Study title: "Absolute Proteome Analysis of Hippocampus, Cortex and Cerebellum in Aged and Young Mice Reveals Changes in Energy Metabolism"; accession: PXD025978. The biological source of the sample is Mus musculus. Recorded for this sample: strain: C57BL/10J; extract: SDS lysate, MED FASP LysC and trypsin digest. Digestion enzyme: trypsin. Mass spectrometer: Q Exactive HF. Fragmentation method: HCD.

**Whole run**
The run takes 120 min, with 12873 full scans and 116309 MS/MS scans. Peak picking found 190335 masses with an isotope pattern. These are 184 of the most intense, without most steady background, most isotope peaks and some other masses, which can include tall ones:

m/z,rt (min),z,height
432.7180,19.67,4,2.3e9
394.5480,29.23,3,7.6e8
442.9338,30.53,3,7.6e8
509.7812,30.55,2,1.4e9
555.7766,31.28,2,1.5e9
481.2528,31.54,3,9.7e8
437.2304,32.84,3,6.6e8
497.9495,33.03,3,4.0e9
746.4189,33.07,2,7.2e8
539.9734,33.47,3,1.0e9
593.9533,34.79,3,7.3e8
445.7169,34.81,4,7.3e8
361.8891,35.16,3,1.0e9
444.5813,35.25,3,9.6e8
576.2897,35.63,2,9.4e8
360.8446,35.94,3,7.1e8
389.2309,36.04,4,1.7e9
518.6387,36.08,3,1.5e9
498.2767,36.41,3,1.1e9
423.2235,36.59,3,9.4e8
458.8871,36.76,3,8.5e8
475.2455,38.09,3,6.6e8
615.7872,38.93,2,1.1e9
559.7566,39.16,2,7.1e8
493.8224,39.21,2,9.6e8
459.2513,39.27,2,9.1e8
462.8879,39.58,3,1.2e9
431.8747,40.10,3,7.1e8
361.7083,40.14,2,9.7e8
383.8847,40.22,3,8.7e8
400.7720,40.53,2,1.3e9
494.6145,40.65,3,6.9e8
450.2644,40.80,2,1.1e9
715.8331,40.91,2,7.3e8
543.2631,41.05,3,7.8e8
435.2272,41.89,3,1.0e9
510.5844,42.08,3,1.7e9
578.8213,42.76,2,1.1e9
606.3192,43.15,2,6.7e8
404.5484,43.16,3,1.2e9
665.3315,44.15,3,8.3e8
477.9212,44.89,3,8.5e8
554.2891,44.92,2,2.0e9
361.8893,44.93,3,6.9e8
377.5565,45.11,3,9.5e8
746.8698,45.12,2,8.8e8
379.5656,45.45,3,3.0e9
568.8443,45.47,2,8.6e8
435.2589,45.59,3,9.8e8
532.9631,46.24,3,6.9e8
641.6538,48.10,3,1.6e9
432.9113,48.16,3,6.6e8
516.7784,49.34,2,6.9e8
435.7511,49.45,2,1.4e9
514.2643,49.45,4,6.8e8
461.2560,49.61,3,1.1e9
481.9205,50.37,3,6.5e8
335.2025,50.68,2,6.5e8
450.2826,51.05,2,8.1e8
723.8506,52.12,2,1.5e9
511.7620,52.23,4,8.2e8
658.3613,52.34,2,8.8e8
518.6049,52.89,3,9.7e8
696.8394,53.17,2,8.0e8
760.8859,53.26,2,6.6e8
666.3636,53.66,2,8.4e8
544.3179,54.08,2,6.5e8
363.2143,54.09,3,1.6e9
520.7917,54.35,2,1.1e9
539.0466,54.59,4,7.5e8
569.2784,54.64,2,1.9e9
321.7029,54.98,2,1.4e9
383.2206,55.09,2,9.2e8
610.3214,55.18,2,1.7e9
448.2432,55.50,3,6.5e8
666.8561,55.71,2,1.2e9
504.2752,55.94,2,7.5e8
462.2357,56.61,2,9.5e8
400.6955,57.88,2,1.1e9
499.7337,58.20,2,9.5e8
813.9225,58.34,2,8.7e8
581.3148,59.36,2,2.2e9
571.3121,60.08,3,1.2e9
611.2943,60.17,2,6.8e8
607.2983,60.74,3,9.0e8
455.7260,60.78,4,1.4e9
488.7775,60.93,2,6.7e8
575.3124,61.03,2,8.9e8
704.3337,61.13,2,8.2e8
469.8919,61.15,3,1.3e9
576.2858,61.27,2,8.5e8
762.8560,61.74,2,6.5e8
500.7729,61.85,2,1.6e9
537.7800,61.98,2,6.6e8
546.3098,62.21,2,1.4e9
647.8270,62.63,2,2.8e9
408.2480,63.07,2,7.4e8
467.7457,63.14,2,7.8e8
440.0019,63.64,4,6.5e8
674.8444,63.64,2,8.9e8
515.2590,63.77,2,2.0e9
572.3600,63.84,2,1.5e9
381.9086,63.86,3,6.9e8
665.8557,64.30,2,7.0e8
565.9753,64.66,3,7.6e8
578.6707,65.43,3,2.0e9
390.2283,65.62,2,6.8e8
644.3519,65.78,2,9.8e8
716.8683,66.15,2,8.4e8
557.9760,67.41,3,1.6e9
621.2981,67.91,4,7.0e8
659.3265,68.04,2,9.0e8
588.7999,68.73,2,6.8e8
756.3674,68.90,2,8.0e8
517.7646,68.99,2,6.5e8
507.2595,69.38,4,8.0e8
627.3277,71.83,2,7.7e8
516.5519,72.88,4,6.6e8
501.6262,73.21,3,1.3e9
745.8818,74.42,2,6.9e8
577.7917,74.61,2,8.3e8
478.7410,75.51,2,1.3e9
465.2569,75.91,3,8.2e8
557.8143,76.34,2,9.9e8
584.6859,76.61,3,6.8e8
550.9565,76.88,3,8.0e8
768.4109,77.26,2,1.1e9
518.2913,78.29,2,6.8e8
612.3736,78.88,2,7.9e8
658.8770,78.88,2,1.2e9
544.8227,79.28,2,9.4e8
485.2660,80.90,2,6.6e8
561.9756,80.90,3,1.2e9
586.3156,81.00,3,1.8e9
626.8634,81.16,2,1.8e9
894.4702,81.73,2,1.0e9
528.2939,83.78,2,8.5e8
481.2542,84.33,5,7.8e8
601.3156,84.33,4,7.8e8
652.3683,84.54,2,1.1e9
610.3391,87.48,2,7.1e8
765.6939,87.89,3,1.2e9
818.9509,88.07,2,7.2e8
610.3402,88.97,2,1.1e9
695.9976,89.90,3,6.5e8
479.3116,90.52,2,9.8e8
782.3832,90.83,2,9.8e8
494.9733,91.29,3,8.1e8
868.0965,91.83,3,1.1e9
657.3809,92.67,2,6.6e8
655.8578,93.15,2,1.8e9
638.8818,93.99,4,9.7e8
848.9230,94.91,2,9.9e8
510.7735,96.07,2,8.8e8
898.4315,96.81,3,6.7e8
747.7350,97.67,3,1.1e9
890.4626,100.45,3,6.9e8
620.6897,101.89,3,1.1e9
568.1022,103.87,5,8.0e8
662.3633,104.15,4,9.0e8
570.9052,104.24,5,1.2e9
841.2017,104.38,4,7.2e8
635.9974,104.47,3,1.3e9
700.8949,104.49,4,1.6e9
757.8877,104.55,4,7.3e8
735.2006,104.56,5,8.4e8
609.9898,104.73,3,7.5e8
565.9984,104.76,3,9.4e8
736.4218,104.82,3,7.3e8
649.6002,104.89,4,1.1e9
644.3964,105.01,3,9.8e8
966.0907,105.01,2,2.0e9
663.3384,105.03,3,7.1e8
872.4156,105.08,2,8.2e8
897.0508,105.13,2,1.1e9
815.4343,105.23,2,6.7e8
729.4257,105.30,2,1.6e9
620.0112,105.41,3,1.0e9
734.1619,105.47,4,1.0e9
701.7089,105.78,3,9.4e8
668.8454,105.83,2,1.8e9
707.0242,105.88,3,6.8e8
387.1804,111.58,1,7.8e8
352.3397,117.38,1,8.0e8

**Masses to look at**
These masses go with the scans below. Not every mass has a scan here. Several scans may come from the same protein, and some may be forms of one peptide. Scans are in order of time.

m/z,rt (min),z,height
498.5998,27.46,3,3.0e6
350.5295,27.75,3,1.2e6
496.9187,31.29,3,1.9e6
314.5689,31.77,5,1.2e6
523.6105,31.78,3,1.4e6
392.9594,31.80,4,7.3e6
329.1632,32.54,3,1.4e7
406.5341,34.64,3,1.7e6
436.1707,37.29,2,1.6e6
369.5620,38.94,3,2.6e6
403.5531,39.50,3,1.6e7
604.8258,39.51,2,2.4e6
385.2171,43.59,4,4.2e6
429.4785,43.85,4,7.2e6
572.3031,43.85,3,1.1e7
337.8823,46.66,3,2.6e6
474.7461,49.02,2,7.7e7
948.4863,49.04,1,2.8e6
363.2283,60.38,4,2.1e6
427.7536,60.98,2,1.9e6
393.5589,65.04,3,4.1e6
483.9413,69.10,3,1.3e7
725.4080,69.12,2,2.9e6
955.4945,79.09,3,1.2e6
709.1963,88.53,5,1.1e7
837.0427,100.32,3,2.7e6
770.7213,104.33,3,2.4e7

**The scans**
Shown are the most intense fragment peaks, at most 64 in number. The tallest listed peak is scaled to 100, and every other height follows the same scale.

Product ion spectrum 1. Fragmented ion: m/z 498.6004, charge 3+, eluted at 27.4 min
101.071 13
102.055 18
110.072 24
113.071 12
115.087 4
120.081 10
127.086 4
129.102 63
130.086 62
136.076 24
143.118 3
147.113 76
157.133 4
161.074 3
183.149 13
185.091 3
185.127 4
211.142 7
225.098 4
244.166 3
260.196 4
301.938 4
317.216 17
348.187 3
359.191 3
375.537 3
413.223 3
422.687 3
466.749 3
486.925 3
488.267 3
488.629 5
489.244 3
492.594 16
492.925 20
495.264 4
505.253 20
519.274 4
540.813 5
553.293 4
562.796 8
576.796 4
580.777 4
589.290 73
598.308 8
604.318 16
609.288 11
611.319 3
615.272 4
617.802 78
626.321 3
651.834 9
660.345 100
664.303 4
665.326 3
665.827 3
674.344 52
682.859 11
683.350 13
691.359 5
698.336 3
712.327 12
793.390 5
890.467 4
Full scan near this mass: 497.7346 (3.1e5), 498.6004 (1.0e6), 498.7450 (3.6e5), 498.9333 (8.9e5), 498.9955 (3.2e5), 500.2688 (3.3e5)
Match: RSGFGVSQRSDGLK (0.99)
What each peak is: y13-H2O^2+ = 660.35 | b12^2+ = 617.80 | y1 = 147.11 | b11^2+ = 589.29 | y1-H2O = 129.10 | y1-NH3 = 130.09 | b13^2+ = 674.34 | b5 = 505.25 | parent-NH3^3+ = 492.93 | y3 = 317.22 | b6 = 604.32 | parent-H2O^3+ = 492.59 | immonium Q = 101.07 | b12-NH3^2+ = 609.29 | immonium F = 120.08 | b7 = 691.36 | b11-NH3^2+ = 580.78 | y5 = 519.27 | y9^2+ = 495.26 | y2 = 260.20 | y8 = 890.47 | b13-NH3^2+ = 665.83 | b9^2+ = 488.27 | b13-H2O^2+ = 665.33

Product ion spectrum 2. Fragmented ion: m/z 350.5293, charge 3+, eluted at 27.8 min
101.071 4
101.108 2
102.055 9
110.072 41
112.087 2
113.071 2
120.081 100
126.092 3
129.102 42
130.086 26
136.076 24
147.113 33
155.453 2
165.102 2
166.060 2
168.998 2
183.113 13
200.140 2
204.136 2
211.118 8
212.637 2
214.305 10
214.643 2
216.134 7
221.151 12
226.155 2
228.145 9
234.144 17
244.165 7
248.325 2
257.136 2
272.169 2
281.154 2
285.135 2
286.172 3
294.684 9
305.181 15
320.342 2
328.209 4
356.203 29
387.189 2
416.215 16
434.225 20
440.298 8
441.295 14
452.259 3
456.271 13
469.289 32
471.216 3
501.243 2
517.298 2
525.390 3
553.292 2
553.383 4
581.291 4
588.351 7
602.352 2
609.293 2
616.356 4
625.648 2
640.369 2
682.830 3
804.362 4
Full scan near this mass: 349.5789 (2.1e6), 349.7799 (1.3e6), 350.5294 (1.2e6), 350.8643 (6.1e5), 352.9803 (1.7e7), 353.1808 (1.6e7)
Match: ARQLFEASK (0.99)
What each peak is: immonium F = 120.08 | y1-H2O = 129.10 | y1 = 147.11 | b4 = 469.29 | b3 = 356.20 | y1-NH3 = 130.09 | y4 = 434.23 | y2 = 234.14 | y4-H2O = 416.22 | y3 = 305.18 | a4 = 441.30 | immonium E = 102.06 | b2 = 228.15 | b2-NH3 = 211.12 | y2-H2O = 216.13 | y5 = 581.29 | b5 = 616.36 | a3 = 328.21 | immonium Q = 101.07 | b4-NH3 = 452.26 | immonium K = 101.11 | immonium R-NH3 = 112.09

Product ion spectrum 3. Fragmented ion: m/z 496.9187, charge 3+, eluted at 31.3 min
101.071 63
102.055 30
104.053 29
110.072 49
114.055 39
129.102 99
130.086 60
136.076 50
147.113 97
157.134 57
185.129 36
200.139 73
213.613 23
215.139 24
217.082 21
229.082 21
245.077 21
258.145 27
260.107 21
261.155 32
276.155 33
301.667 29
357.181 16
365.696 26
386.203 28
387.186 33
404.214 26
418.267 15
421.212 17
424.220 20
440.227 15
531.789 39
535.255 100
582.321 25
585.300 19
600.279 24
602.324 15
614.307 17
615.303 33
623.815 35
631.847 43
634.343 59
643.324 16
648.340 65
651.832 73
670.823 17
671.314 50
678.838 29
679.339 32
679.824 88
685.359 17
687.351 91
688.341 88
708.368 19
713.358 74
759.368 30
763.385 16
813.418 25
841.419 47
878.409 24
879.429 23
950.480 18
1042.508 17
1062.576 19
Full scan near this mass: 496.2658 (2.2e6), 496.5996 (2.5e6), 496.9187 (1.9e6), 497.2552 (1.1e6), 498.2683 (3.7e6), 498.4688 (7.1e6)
Match: IEREGQQLMQEK (0.90)
What each peak is: y4 = 535.26 | y1-H2O = 129.10 | y1 = 147.11 | y11^2+ = 688.34 | y11-NH3^2+ = 679.82 | b6 = 713.36 | y5 = 648.34 | immonium Q = 101.07 | y1-NH3 = 130.09 | b7 = 841.42 | y10^2+ = 623.82 | y10-NH3^2+ = 615.30 | y3-NH3 = 387.19 | y2 = 276.16 | y6-NH3 = 759.37 | immonium E = 102.06 | immonium M = 104.05 | y3-H2O = 386.20 | y2-H2O = 258.15 | y3 = 404.21 | a7 = 813.42 | a2 = 215.14 | int. MQ = 260.11 | b5 = 585.30 | a6 = 685.36 | b7^2+ = 421.21 | b6^2+ = 357.18

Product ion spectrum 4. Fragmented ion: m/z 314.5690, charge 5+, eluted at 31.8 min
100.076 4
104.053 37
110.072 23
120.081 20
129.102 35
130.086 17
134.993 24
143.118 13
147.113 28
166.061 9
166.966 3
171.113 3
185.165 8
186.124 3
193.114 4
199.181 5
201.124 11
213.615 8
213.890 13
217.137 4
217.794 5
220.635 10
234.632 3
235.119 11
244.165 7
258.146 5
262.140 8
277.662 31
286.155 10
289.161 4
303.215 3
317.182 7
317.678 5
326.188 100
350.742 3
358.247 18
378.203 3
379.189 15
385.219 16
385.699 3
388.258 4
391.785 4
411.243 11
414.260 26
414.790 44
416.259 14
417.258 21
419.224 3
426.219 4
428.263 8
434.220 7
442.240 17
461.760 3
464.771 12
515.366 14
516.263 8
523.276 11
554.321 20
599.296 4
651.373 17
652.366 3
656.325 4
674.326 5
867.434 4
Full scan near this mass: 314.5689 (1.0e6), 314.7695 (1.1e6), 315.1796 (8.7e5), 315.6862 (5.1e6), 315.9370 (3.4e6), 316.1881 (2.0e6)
Match: MLRDMTGLPHNRK (0.99)
What each peak is: y5^2+ = 326.19 | immonium M = 104.05 | y1-H2O = 129.10 | y4^2+ = 277.66 | y1 = 147.11 | immonium H = 110.07 | y3 = 417.26 | y4 = 554.32 | y11^3+ = 442.24 | y1-NH3 = 130.09 | y5 = 651.37 | int. LRD = 385.22 | int. GL-CO = 143.12 | b3^2+ = 201.12 | y7^2+ = 411.24 | int. PH = 235.12 | b4 = 516.26 | y5^3+ = 217.79 | y5-NH3^2+ = 317.68 | a2 = 217.14 | int. GL = 171.11 | y2 = 303.22 | y8^2+ = 461.76

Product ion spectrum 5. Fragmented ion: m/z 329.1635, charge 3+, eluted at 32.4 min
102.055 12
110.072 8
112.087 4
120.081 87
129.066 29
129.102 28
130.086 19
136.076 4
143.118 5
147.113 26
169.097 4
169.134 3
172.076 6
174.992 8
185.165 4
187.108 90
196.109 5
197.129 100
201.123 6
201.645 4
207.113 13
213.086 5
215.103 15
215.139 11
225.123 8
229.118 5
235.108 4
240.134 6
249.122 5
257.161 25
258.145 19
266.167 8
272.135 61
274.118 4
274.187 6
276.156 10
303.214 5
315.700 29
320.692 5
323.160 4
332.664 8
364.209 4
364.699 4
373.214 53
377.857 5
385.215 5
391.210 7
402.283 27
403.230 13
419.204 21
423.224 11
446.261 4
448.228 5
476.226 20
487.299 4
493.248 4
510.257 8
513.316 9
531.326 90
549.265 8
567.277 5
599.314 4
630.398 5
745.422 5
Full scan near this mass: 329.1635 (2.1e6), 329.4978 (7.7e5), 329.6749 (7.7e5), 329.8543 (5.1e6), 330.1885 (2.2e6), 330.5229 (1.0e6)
Match: RDFGSFEK (0.99)
What each peak is: immonium F = 120.08 | b2 = 272.14 | y1-H2O = 129.10 | y1 = 147.11 | b3 = 419.20 | b4 = 476.23 | y1-NH3 = 130.09 | y2-H2O = 258.15 | immonium E = 102.06 | y3 = 423.22 | y2 = 276.16 | y5-H2O = 549.27 | y4 = 510.26 | a3 = 391.21 | a4 = 448.23 | y5 = 567.28 | immonium R-NH3 = 112.09 | parent-H2O^3+ = 323.16
Looks chimeric with: EIDVEVRK [z=3] - y2 = 303.21 | y3 = 402.28 | y4 = 531.33 | y5 = 630.40 | y6 = 745.42

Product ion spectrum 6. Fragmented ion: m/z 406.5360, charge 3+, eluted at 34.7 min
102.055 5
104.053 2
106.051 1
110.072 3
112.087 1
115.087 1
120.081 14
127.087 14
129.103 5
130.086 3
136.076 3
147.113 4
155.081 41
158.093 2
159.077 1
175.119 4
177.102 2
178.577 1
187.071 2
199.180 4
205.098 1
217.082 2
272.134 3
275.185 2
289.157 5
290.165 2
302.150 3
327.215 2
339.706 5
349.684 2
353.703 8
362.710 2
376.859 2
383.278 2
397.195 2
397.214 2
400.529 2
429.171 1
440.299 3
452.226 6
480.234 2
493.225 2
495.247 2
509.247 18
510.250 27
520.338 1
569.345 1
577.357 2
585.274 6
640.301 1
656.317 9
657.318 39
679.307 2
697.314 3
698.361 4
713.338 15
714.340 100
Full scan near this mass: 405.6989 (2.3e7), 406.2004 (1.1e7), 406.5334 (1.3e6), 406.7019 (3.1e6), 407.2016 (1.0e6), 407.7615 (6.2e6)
Match: no confident match

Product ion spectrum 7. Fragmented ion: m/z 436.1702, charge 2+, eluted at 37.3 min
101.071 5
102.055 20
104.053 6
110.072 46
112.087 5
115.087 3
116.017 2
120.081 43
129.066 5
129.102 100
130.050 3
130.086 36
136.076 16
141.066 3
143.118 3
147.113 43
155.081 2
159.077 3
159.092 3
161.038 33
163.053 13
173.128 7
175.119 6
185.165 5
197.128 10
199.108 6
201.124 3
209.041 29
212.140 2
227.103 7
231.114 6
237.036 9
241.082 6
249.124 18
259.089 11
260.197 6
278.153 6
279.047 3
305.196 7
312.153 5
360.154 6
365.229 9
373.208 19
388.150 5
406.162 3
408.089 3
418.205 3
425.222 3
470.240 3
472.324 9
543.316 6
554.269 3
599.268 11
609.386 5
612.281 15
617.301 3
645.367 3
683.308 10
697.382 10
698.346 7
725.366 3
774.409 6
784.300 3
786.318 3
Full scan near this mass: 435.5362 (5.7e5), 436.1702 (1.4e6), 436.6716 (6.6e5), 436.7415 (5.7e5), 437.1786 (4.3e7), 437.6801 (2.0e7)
Match: unidentified

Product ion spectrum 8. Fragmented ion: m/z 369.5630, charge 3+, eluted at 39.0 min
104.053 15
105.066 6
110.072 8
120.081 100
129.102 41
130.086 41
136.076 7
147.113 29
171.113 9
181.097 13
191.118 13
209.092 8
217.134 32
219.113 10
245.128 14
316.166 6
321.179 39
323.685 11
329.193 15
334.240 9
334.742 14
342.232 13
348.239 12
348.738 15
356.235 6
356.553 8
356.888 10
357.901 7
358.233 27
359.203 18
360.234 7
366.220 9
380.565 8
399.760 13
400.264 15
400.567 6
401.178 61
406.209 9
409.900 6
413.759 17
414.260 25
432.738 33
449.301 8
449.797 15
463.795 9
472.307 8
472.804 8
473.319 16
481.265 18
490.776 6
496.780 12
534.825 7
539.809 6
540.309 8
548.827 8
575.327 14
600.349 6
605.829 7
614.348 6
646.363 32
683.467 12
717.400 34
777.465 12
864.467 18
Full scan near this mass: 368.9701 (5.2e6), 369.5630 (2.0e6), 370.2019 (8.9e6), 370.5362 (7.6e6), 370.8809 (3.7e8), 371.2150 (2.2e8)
Match: QPPTPLLGRK (0.90)
What each peak is: y1-H2O = 129.10 | y1-NH3 = 130.09 | y1 = 147.11 | y4 = 473.32 | y6^2+ = 342.23 | b4-H2O = 406.21 | b2-NH3 = 209.09 | y3 = 360.23

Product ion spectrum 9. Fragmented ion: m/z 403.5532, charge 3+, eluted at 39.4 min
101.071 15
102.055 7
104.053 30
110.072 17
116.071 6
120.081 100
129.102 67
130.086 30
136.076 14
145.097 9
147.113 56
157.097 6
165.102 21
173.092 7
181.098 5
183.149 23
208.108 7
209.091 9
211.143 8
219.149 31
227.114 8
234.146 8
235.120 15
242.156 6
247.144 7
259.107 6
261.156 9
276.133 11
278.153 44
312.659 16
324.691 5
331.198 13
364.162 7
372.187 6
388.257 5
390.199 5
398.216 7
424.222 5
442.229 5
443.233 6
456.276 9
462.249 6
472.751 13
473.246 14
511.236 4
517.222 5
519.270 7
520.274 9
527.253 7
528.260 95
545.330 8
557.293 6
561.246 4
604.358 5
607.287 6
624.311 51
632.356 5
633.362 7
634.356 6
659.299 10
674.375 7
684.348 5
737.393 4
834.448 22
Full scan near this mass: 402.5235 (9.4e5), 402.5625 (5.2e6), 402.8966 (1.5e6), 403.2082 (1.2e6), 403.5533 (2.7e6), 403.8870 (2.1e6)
Match: VFQPLPHENK (0.99)
What each peak is: immonium F = 120.08 | y1-H2O = 129.10 | y1 = 147.11 | y5 = 624.31 | a2 = 219.15 | y1-NH3 = 130.09 | int. PL-CO = 183.15 | y7 = 834.45 | immonium H = 110.07 | y5^2+ = 312.66 | int. PH = 235.12 | immonium Q = 101.07 | y8-NH3^2+ = 473.25 | y8-H2O^2+ = 472.75 | int. FQ = 276.13 | y2 = 261.16 | int. PL = 211.14 | int. PHE = 364.16 | y4 = 527.25 | immonium E = 102.06 | b2 = 247.14 | y3-H2O = 372.19 | y5-NH3 = 607.29 | y3 = 390.20 | y6 = 737.39

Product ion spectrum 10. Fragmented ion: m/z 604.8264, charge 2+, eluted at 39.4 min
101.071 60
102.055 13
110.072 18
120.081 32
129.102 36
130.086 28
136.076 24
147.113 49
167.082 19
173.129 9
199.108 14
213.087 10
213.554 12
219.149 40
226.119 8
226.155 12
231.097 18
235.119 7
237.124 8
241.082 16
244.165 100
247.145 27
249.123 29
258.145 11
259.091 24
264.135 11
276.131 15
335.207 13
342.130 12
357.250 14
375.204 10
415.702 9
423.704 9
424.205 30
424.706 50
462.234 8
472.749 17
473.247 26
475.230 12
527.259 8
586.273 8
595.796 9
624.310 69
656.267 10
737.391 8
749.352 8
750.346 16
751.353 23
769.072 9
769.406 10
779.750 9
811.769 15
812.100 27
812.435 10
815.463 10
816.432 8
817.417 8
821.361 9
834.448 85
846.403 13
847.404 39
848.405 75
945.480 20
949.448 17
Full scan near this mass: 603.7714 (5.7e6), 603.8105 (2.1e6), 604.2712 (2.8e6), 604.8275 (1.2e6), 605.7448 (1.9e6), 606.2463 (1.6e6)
The same neutral mass as scan 9, in a different charge state and at about the same time. Recurring here: scan 9's b2, y1, y4, y5, y6 and y7.
Match: VFQPLPHENK (0.99)
What each peak is: y7 = 834.45 | y5 = 624.31 | immonium Q = 101.07 | y1 = 147.11 | a2 = 219.15 | y1-H2O = 129.10 | immonium F = 120.08 | y1-NH3 = 130.09 | b2 = 247.15 | y8-NH3^2+ = 473.25 | y8-NH3 = 945.48 | immonium H = 110.07 | y8-H2O^2+ = 472.75 | immonium E = 102.06 | b3 = 375.20 | y7-NH3 = 817.42 | y7-H2O = 816.43 | y4 = 527.26 | y6 = 737.39

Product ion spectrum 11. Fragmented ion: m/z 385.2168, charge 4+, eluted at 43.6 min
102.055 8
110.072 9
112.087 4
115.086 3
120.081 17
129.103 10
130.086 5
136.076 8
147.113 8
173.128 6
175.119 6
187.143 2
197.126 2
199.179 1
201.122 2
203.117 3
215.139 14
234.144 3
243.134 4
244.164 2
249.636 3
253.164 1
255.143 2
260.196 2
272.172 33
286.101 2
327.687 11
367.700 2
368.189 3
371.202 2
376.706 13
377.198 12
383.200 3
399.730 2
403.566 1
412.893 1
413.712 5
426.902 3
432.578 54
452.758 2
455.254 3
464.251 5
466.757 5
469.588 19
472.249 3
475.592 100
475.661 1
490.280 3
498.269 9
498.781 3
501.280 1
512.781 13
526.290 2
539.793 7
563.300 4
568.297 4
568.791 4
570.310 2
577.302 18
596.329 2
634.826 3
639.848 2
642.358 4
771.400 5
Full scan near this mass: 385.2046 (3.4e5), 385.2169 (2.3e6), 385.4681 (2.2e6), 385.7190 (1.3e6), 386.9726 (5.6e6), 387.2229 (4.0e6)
Match: LESLRLGDRPEPR (0.95)
What each peak is: y12^3+ = 475.59 | y11^3+ = 432.58 | y2 = 272.17 | a2 = 215.14 | y5^2+ = 327.69 | y4 = 498.27 | immonium E = 102.06 | y9-NH3^2+ = 539.79 | y1 = 175.12 | int. SL-CO = 173.13 | y7^2+ = 413.71 | b2 = 243.13 | immonium R-NH3 = 112.09 | y3-H2O = 383.20 | y4^2+ = 249.64 | y10-NH3^2+ = 596.33 | int. SL = 201.12 | y11-NH3^2+ = 639.85 | y2-NH3 = 255.14 | y10^3+ = 403.57

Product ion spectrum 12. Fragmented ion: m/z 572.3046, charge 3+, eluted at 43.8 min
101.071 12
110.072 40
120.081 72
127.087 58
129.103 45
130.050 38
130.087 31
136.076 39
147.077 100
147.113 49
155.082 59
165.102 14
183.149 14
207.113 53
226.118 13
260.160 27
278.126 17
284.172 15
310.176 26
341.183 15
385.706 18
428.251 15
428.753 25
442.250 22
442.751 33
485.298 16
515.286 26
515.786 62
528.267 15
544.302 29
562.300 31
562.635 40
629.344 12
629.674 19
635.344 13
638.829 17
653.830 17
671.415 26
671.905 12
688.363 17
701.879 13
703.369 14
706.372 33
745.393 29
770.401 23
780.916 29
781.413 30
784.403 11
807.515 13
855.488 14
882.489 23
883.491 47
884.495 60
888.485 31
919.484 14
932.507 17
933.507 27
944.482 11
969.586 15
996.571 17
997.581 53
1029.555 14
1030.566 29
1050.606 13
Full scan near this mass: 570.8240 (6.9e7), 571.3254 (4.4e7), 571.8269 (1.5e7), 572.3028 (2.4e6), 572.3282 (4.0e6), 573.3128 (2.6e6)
Match: GPASGGTHGGEPLLSLHK (0.90)
What each peak is: b2 = 155.08 | a2 = 127.09 | y1 = 147.11 | y1-H2O = 129.10 | immonium H = 110.07 | y1-NH3 = 130.09 | y16^2+ isotope = 781.41 | y15^2+ = 745.39 | y16^2+ = 780.92 | y2 = 284.17 | y10 = 1050.61 | y14^2+ = 701.88 | y7 = 807.52 | b3 = 226.12

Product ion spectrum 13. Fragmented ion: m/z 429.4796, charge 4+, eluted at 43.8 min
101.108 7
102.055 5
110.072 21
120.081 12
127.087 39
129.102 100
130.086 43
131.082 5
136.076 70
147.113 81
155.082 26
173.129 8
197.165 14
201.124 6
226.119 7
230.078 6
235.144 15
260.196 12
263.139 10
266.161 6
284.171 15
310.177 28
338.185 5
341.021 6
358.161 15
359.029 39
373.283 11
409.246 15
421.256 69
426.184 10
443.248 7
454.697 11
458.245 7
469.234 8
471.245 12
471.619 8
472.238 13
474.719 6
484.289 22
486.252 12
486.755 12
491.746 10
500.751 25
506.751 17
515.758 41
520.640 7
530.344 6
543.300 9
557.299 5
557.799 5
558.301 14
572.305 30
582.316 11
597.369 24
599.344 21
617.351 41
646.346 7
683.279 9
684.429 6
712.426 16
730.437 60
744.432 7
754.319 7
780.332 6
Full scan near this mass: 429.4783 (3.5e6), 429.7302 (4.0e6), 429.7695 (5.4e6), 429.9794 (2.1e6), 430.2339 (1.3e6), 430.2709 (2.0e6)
The same neutral mass as scan 12, in a different charge state and at about the same time. Shared peaks include scan 12's b2, b3, y1 and y2.
Match: GPASGGTHGGEPLLSLHK (0.90)
What each peak is: y1-H2O = 129.10 | y1 = 147.11 | y1-NH3 = 130.09 | a2 = 127.09 | parent^3+ = 572.31 | b2 = 155.08 | y5 = 597.37 | y4 = 484.29 | immonium H = 110.07 | y2 = 284.17 | b11^2+ = 454.70 | b3 = 226.12 | immonium K = 101.11 | y2-H2O = 266.16 | immonium E = 102.06 | int. SLH = 338.19
Looks chimeric with: KIEDLIK [z=2] - y2 = 260.20 | y3 = 373.28 | b5 = 599.34 | y5 = 617.35 | b6 = 712.43 | y6 = 730.44

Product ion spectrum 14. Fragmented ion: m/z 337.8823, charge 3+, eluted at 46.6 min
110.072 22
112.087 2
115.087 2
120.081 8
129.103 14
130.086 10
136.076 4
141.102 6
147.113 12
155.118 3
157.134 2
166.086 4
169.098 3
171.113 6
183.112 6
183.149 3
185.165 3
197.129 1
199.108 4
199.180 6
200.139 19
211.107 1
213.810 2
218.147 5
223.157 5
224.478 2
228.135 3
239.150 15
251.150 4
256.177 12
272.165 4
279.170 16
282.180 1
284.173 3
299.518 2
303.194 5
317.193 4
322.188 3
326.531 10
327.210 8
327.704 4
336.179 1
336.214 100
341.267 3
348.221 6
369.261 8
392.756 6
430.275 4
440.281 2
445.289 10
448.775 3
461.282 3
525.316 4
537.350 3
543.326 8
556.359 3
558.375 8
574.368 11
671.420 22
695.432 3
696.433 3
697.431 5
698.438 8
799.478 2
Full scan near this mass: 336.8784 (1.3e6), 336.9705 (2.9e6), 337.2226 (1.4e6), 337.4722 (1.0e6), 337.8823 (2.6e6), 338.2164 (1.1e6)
Match: NLIPLRASK (0.99)
What each peak is: y6^2+ = 336.21 | y6 = 671.42 | a2 = 200.14 | y5-NH3^2+ = 279.17 | y1-H2O = 129.10 | y1 = 147.11 | y5 = 574.37 | y1-NH3 = 130.09 | y6-H2O^2+ = 327.21 | y7^2+ = 392.76 | int. PLRAS = 525.32 | y6-NH3^2+ = 327.70 | b2 = 228.14 | y5-H2O = 556.36 | y4 = 461.28 | immonium R-NH3 = 112.09 | y6^3+ = 224.48 | b2-NH3 = 211.11
Looks chimeric with: VRLPALHIAARK [z=4] - b2 = 256.18 | b3 = 369.26 | y4 = 445.29 | b5 = 537.35 | y5 = 558.38 | y6 = 695.43

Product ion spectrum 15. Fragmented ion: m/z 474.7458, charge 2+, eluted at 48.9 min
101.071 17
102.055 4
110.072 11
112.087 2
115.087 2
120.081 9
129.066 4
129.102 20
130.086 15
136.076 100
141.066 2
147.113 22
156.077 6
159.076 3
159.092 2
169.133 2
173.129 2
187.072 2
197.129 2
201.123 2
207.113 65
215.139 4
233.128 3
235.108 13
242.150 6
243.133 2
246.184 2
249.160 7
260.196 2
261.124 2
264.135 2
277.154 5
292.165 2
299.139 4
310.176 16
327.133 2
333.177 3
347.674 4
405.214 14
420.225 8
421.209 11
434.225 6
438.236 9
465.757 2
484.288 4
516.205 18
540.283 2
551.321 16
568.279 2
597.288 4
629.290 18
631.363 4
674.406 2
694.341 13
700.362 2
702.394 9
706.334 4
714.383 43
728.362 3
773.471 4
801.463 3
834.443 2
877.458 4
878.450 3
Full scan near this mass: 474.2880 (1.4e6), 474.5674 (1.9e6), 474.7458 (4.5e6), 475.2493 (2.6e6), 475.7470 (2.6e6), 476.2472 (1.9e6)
Match: AYYLQYK (0.99)
What each peak is: immonium Y = 136.08 | a2 = 207.11 | y5 = 714.38 | y1 = 147.11 | y1-H2O = 129.10 | immonium Q = 101.07 | y2 = 310.18 | y4 = 551.32 | y1-NH3 = 130.09 | int. YLQ = 405.21 | b2 = 235.11 | y3-NH3 = 421.21 | y3 = 438.24 | y3-H2O = 420.23 | int. YL-CO = 249.16 | int. LQ = 242.15 | int. YL = 277.15 | int. YY-CO = 299.14 | int. YY = 327.13 | y2-H2O = 292.17 | int. YYLQ = 568.28

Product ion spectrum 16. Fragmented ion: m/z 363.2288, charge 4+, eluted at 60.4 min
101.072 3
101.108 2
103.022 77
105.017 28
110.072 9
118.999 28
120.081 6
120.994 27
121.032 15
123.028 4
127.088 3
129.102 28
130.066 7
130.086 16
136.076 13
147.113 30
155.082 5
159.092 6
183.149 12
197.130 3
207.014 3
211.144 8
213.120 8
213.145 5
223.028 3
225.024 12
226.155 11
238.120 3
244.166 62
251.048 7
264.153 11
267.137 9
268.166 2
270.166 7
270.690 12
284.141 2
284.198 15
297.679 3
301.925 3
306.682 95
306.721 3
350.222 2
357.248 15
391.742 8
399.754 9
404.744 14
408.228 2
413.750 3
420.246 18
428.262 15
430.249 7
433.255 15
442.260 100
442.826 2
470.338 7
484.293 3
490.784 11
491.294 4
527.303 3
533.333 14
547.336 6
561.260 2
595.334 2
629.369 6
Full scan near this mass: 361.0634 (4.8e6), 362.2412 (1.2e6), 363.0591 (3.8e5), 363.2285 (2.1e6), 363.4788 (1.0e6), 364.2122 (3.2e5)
Match: RRLADLTGPIIPK (0.99)
What each peak is: b8^2+ = 442.26 | b5^2+ = 306.68 | y2 = 244.17 | y1 = 147.11 | y1-H2O = 129.10 | y1-NH3 = 130.09 | y5^2+ = 284.20 | y3 = 357.25 | b8-H2O^2+ = 433.26 | b7-H2O^2+ = 404.74 | int. PI-CO = 183.15 | b9^2+ = 490.78 | y2-H2O = 226.16 | int. PI = 211.14 | y4 = 470.34 | b10^2+ = 547.34 | int. GP = 155.08 | b7^2+ = 413.75 | int. GP-CO = 127.09 | b5-H2O^2+ = 297.68 | int. GPI = 268.17 | immonium K = 101.11 | b5-NH3 = 595.33

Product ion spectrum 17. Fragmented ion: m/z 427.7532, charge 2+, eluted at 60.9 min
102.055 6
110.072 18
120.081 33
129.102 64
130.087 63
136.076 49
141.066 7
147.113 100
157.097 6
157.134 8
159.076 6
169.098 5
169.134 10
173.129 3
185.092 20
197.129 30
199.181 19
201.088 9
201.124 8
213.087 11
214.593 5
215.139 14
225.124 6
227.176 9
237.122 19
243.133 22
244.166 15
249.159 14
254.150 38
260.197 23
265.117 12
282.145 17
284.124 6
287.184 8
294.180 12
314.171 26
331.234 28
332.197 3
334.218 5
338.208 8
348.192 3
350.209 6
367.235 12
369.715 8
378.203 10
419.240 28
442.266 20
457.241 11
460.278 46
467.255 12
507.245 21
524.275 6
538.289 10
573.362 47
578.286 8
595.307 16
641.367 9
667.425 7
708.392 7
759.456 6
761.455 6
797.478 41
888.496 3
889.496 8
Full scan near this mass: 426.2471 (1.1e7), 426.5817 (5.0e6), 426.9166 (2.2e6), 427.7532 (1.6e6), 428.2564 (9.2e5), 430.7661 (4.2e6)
Match: GE(-18.01)LLEAIK (0.85)
What each peak is: y1 = 147.11 | y1-H2O = 129.10 | y1-NH3 = 130.09 | y5 = 573.36 | y4 = 460.28 | y7 = 797.48 | a3 = 254.15 | int. E(-18.01)L-CO = 197.13 | y3 = 331.23 | parent-NH3^2+ = 419.24 | int. LEA = 314.17 | y2 = 260.20 | int. LE = 243.13 | y4-H2O = 442.27 | int. LL-CO = 199.18 | b3 = 282.15 | b6 = 595.31 | int. LE-CO = 215.14 | int. LL = 227.18 | int. EA = 201.09 | int. E(-18.01)LL = 338.21 | y5^2+ = 287.18 | b7 = 708.39 | a2 = 141.07 | b5 = 524.28 | immonium E = 102.06 | int. E(-18.01)L = 225.12

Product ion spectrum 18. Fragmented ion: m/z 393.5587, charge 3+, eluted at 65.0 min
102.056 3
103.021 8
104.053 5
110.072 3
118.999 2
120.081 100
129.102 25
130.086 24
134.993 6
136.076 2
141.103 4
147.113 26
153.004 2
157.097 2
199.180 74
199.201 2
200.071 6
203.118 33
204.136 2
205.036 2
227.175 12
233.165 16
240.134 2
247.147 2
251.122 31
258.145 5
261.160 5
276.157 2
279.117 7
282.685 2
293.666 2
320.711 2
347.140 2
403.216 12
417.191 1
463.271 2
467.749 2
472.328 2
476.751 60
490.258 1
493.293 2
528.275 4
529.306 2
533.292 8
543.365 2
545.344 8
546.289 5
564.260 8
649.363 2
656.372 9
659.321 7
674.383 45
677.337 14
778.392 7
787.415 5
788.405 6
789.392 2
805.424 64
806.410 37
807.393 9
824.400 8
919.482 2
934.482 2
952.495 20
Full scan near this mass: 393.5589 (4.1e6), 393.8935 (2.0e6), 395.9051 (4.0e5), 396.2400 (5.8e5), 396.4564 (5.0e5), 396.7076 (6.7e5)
Match: LIFMERIEK (0.99)
What each peak is: immonium F = 120.08 | a2 = 199.18 | y6 = 805.42 | y7^2+ = 476.75 | y5 = 674.38 | int. FM-CO = 251.12 | y1 = 147.11 | y1-H2O = 129.10 | y1-NH3 = 130.09 | y7 = 952.50 | int. IF-CO = 233.17 | b2 = 227.18 | y6^2+ = 403.22 | y5-H2O = 656.37 | y8^2+ = 533.29 | y4 = 545.34 | int. FMER = 564.26 | int. FM = 279.12 | y6-NH3 = 788.41 | y2-H2O = 258.15 | int. IF = 261.16 | y6-H2O = 787.42 | immonium M = 104.05 | int. ERIE = 528.28 | immonium E = 102.06 | y2 = 276.16 | y7-H2O^2+ = 467.75 | y7-H2O = 934.48 | int. MER = 417.19

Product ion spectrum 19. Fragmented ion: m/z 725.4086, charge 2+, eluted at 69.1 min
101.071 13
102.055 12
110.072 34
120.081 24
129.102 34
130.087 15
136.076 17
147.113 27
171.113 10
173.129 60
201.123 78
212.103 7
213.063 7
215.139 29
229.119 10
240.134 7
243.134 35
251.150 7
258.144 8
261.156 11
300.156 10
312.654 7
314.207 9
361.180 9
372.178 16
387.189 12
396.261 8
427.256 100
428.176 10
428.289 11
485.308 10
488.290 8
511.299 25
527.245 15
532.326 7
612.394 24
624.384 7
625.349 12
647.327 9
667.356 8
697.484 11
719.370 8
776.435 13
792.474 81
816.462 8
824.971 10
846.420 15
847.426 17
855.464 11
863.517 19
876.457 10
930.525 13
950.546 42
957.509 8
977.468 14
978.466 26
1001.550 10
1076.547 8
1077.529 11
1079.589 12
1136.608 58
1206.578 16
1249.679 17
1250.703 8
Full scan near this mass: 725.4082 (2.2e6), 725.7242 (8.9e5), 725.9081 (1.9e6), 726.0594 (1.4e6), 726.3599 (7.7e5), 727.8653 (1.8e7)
Match: SLLGESAPALHLNK (0.99)
What each peak is: y7 = 792.47 | b2 = 201.12 | a2 = 173.13 | y11 = 1136.61 | y9 = 950.55 | y1-H2O = 129.10 | immonium H = 110.07 | y1 = 147.11 | y4 = 511.30 | y8 = 863.52 | y12 = 1249.68 | y1-NH3 = 130.09 | immonium E = 102.06 | int. LGES = 387.19 | y10 = 1079.59 | y12^2+ = 625.35 | y2 = 261.16 | int. LG = 171.11 | int. LGE = 300.16 | b3 = 314.21 | int. APA = 240.13 | int. PALHL = 532.33 | int. LH = 251.15 | y5 = 624.38
Looks chimeric with: LEEVMAQLEEEK [z=2] - b2 = 243.13 | b3 = 372.18 | y5 = 647.33 | y7 = 846.42 | y8 = 977.47

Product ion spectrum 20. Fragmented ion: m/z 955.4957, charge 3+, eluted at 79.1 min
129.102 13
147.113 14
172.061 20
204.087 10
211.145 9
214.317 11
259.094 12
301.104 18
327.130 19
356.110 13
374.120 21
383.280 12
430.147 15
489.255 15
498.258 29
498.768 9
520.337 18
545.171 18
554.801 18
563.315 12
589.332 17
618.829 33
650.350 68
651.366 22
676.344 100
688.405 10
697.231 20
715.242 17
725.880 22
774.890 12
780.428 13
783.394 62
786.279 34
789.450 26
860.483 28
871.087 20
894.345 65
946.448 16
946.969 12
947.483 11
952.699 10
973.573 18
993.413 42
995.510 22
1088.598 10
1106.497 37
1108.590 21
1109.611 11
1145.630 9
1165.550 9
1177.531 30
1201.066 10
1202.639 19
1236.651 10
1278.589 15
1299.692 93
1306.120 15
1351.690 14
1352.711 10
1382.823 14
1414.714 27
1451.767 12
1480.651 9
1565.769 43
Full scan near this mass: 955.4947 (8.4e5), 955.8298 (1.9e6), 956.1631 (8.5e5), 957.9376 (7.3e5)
Match: RLLHMESQLQDVDPGGDLATVNSQLK (0.99)
What each peak is: b11^2+ = 676.34 | y13 = 1299.69 | y13^2+ = 650.35 | b13^2+ = 783.39 | b13 = 1565.77 | b10^2+ = 618.83 | b8^2+ = 498.26 | y8 = 860.48 | y14 = 1414.71 | y7 = 789.45 | b12^2+ = 725.88 | b8 = 995.51 | b9 = 1108.59 | y12 = 1202.64 | int. DPGG = 327.13 | b4 = 520.34 | b9^2+ = 554.80 | y9 = 973.57 | y5 = 589.33 | b17^2+ = 946.45 | b8-H2O^2+ = 489.26 | y1 = 147.11 | b11 = 1351.69 | y1-H2O = 129.10 | b6 = 780.43 | b3 = 383.28 | b13-NH3^2+ = 774.89 | y6 = 688.41 | b10 = 1236.65 | y10 = 1088.60 | y11 = 1145.63

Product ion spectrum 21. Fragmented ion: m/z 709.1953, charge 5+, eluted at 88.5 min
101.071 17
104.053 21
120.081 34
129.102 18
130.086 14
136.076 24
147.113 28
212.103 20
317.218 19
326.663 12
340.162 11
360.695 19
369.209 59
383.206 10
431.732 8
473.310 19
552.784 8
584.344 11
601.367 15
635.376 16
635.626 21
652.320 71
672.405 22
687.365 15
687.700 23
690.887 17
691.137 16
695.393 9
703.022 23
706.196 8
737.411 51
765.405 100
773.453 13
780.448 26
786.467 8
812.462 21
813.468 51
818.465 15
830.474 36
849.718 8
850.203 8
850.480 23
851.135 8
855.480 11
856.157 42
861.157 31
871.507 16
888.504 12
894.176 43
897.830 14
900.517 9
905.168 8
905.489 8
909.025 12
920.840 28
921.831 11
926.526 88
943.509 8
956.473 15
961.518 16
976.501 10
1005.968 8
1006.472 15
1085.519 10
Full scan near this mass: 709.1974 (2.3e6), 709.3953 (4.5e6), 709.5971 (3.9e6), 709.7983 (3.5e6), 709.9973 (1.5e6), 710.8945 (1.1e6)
Match: unassigned

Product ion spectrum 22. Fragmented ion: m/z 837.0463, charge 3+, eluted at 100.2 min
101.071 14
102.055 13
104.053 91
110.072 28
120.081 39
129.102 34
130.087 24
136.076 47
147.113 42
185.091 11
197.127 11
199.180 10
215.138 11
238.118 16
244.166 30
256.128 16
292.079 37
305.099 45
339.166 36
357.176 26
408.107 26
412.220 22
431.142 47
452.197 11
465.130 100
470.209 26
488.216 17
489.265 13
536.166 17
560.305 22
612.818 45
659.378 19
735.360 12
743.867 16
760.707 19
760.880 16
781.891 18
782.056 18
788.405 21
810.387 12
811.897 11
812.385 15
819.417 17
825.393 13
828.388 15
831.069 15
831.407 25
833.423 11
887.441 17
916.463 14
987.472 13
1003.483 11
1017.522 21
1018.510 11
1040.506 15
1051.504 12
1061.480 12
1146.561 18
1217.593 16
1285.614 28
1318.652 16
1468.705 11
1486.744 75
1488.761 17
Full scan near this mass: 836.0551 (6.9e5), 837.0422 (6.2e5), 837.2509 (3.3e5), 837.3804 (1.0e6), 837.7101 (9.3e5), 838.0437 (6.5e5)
Match: (+42.01)-MMCGAPSATMPATAETQEVADQVK (0.99)
What each peak is: b4 = 465.13 | immonium M = 104.05 | y14 = 1486.74 | b2 = 305.10 | y1 = 147.11 | int. MCG = 292.08 | int. QEV-H2O = 339.17 | y1-H2O = 129.10 | int. QEV = 357.18 | b3 = 408.11 | y1-NH3 = 130.09 | y5 = 560.31 | y7 = 788.41 | y9 = 1017.52 | y6 = 659.38 | y10 = 1146.56 | int. PSATM = 488.22 | b5 = 536.17 | y12 = 1318.65 | int. APS-H2O = 238.12 | y14^2+ = 743.87 | int. APS = 256.13 | y11 = 1217.59 | immonium Q = 101.07 | y8 = 916.46 | y19^2+ = 987.47 | y4 = 489.27 | immonium E = 102.06 | y14-NH3^2+ = 735.36 | y21^2+ = 1051.50 | int. PS = 185.09 | y14-H2O = 1468.71

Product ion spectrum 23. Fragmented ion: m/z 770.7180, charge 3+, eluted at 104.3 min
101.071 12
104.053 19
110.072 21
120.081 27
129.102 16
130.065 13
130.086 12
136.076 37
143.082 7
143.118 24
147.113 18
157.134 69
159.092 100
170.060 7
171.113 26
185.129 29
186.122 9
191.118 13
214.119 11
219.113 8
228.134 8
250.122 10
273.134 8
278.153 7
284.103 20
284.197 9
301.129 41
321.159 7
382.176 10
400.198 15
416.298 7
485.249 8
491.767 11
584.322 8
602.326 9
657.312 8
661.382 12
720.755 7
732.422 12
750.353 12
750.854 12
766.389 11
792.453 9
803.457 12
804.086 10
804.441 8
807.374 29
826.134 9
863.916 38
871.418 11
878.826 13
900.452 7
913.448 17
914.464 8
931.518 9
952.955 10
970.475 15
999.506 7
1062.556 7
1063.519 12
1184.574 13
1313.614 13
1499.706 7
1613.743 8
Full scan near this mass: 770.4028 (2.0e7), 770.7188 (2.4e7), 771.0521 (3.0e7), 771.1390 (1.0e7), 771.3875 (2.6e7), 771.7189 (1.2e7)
Match: AIWNVINWENVTERYTACK (0.99)
What each peak is: immonium W = 159.09 | a2 = 157.13 | int. WN = 301.13 | y14^2+ = 863.92 | immonium Y = 136.08 | y13^2+ = 807.37 | b2 = 185.13 | y1 = 147.11 | y15^2+ = 913.45 | y1-H2O = 129.10 | y16^2+ = 970.48 | int. WNV = 400.20 | y11 = 1313.61 | y10 = 1184.57 | y17^2+ = 1063.52 | y12^2+ isotope = 750.85 | y1-NH3 = 130.09 | y12^2+ = 750.35 | int. NV = 214.12 | y2 = 250.12 | int. NV-CO = 186.12 | b4 = 485.25 | y13 = 1613.74 | y11^2+ = 657.31 | int. IN = 228.13 | b5 = 584.32 | int. WN-CO = 273.13 | y3 = 321.16 | y12 = 1499.71

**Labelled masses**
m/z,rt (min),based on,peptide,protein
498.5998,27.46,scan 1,RSGFGVSQRSDGLK,Jph3
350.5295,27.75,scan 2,ARQLFEASK,Sptbn4
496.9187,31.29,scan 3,IEREGQQLMQEK,Sptbn4
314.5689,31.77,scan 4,MLRDMTGLPHNRK,Agfg1
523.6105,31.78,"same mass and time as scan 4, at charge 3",MLRDMTGLPHNRK,Agfg1
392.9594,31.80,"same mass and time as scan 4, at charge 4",MLRDMTGLPHNRK,Agfg1
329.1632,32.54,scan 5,RDFGSFEK,Sod2
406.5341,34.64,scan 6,unassigned,-
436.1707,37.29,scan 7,unassigned,-
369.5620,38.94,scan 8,QPPTPLLGRK,Sptbn4
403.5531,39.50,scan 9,VFQPLPHENK,Cstb
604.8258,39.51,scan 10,VFQPLPHENK,Cstb
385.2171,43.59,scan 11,LESLRLGDRPEPR,Jph3
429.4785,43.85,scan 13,GPASGGTHGGEPLLSLHK,Sptbn4
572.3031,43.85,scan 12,GPASGGTHGGEPLLSLHK,Sptbn4
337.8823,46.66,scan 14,NLIPLRASK,Jph3
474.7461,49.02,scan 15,AYYLQYK,Sod2
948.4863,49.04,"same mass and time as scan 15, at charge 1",AYYLQYK,Sod2
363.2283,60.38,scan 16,RRLADLTGPIIPK,Tmod1
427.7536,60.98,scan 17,GE(-18.01)LLEAIK,Sod2
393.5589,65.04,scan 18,LIFMERIEK,Raph1
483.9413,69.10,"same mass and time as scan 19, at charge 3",SLLGESAPALHLNK,Agfg1
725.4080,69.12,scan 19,SLLGESAPALHLNK,Agfg1
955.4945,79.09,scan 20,RLLHMESQLQDVDPGGDLATVNSQLK,Sptbn4
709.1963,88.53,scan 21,unassigned,-
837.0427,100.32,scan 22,(+42.01)-MMCGAPSATMPATAETQEVADQVK,Cstb
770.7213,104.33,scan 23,AIWNVINWENVTERYTACK,Sod2

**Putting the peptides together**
- Scans 1, 11 and 14: 3 peptides of Junctophilin-3 (Jph3, Q9ET77). These scans cover residues 297-310, 350-358 and 673-685 of its 744 residues.
- Scans 2, 3, 8, 12, 13 and 20: 5 peptides of Spectrin beta chain (Sptbn4, Q8VIE5). These scans cover residues 1359-1370, 1399-1407, 1421-1446, 2119-2128 and 2459-2476 of its 2561 residues.
- Scans 4 and 19: 2 peptides of Arf-GAP domain and FG repeat-containing protein 1 (Agfg1, Q8K2K6). These scans cover residues 16-28 and 162-175 of its 561 residues.
- Scans 5, 15, 17 and 23: 4 peptides of Superoxide dismutase [Mn], mitochondrial (Sod2, P09671). These scans cover residues 115-130, 188-194 and 203-221 of its 222 residues.
- Scans 9, 10 and 22: 2 peptides of Cystatin-B (Cstb, Q62426). These scans cover residues 1-24 and 69-78 of its 98 residues.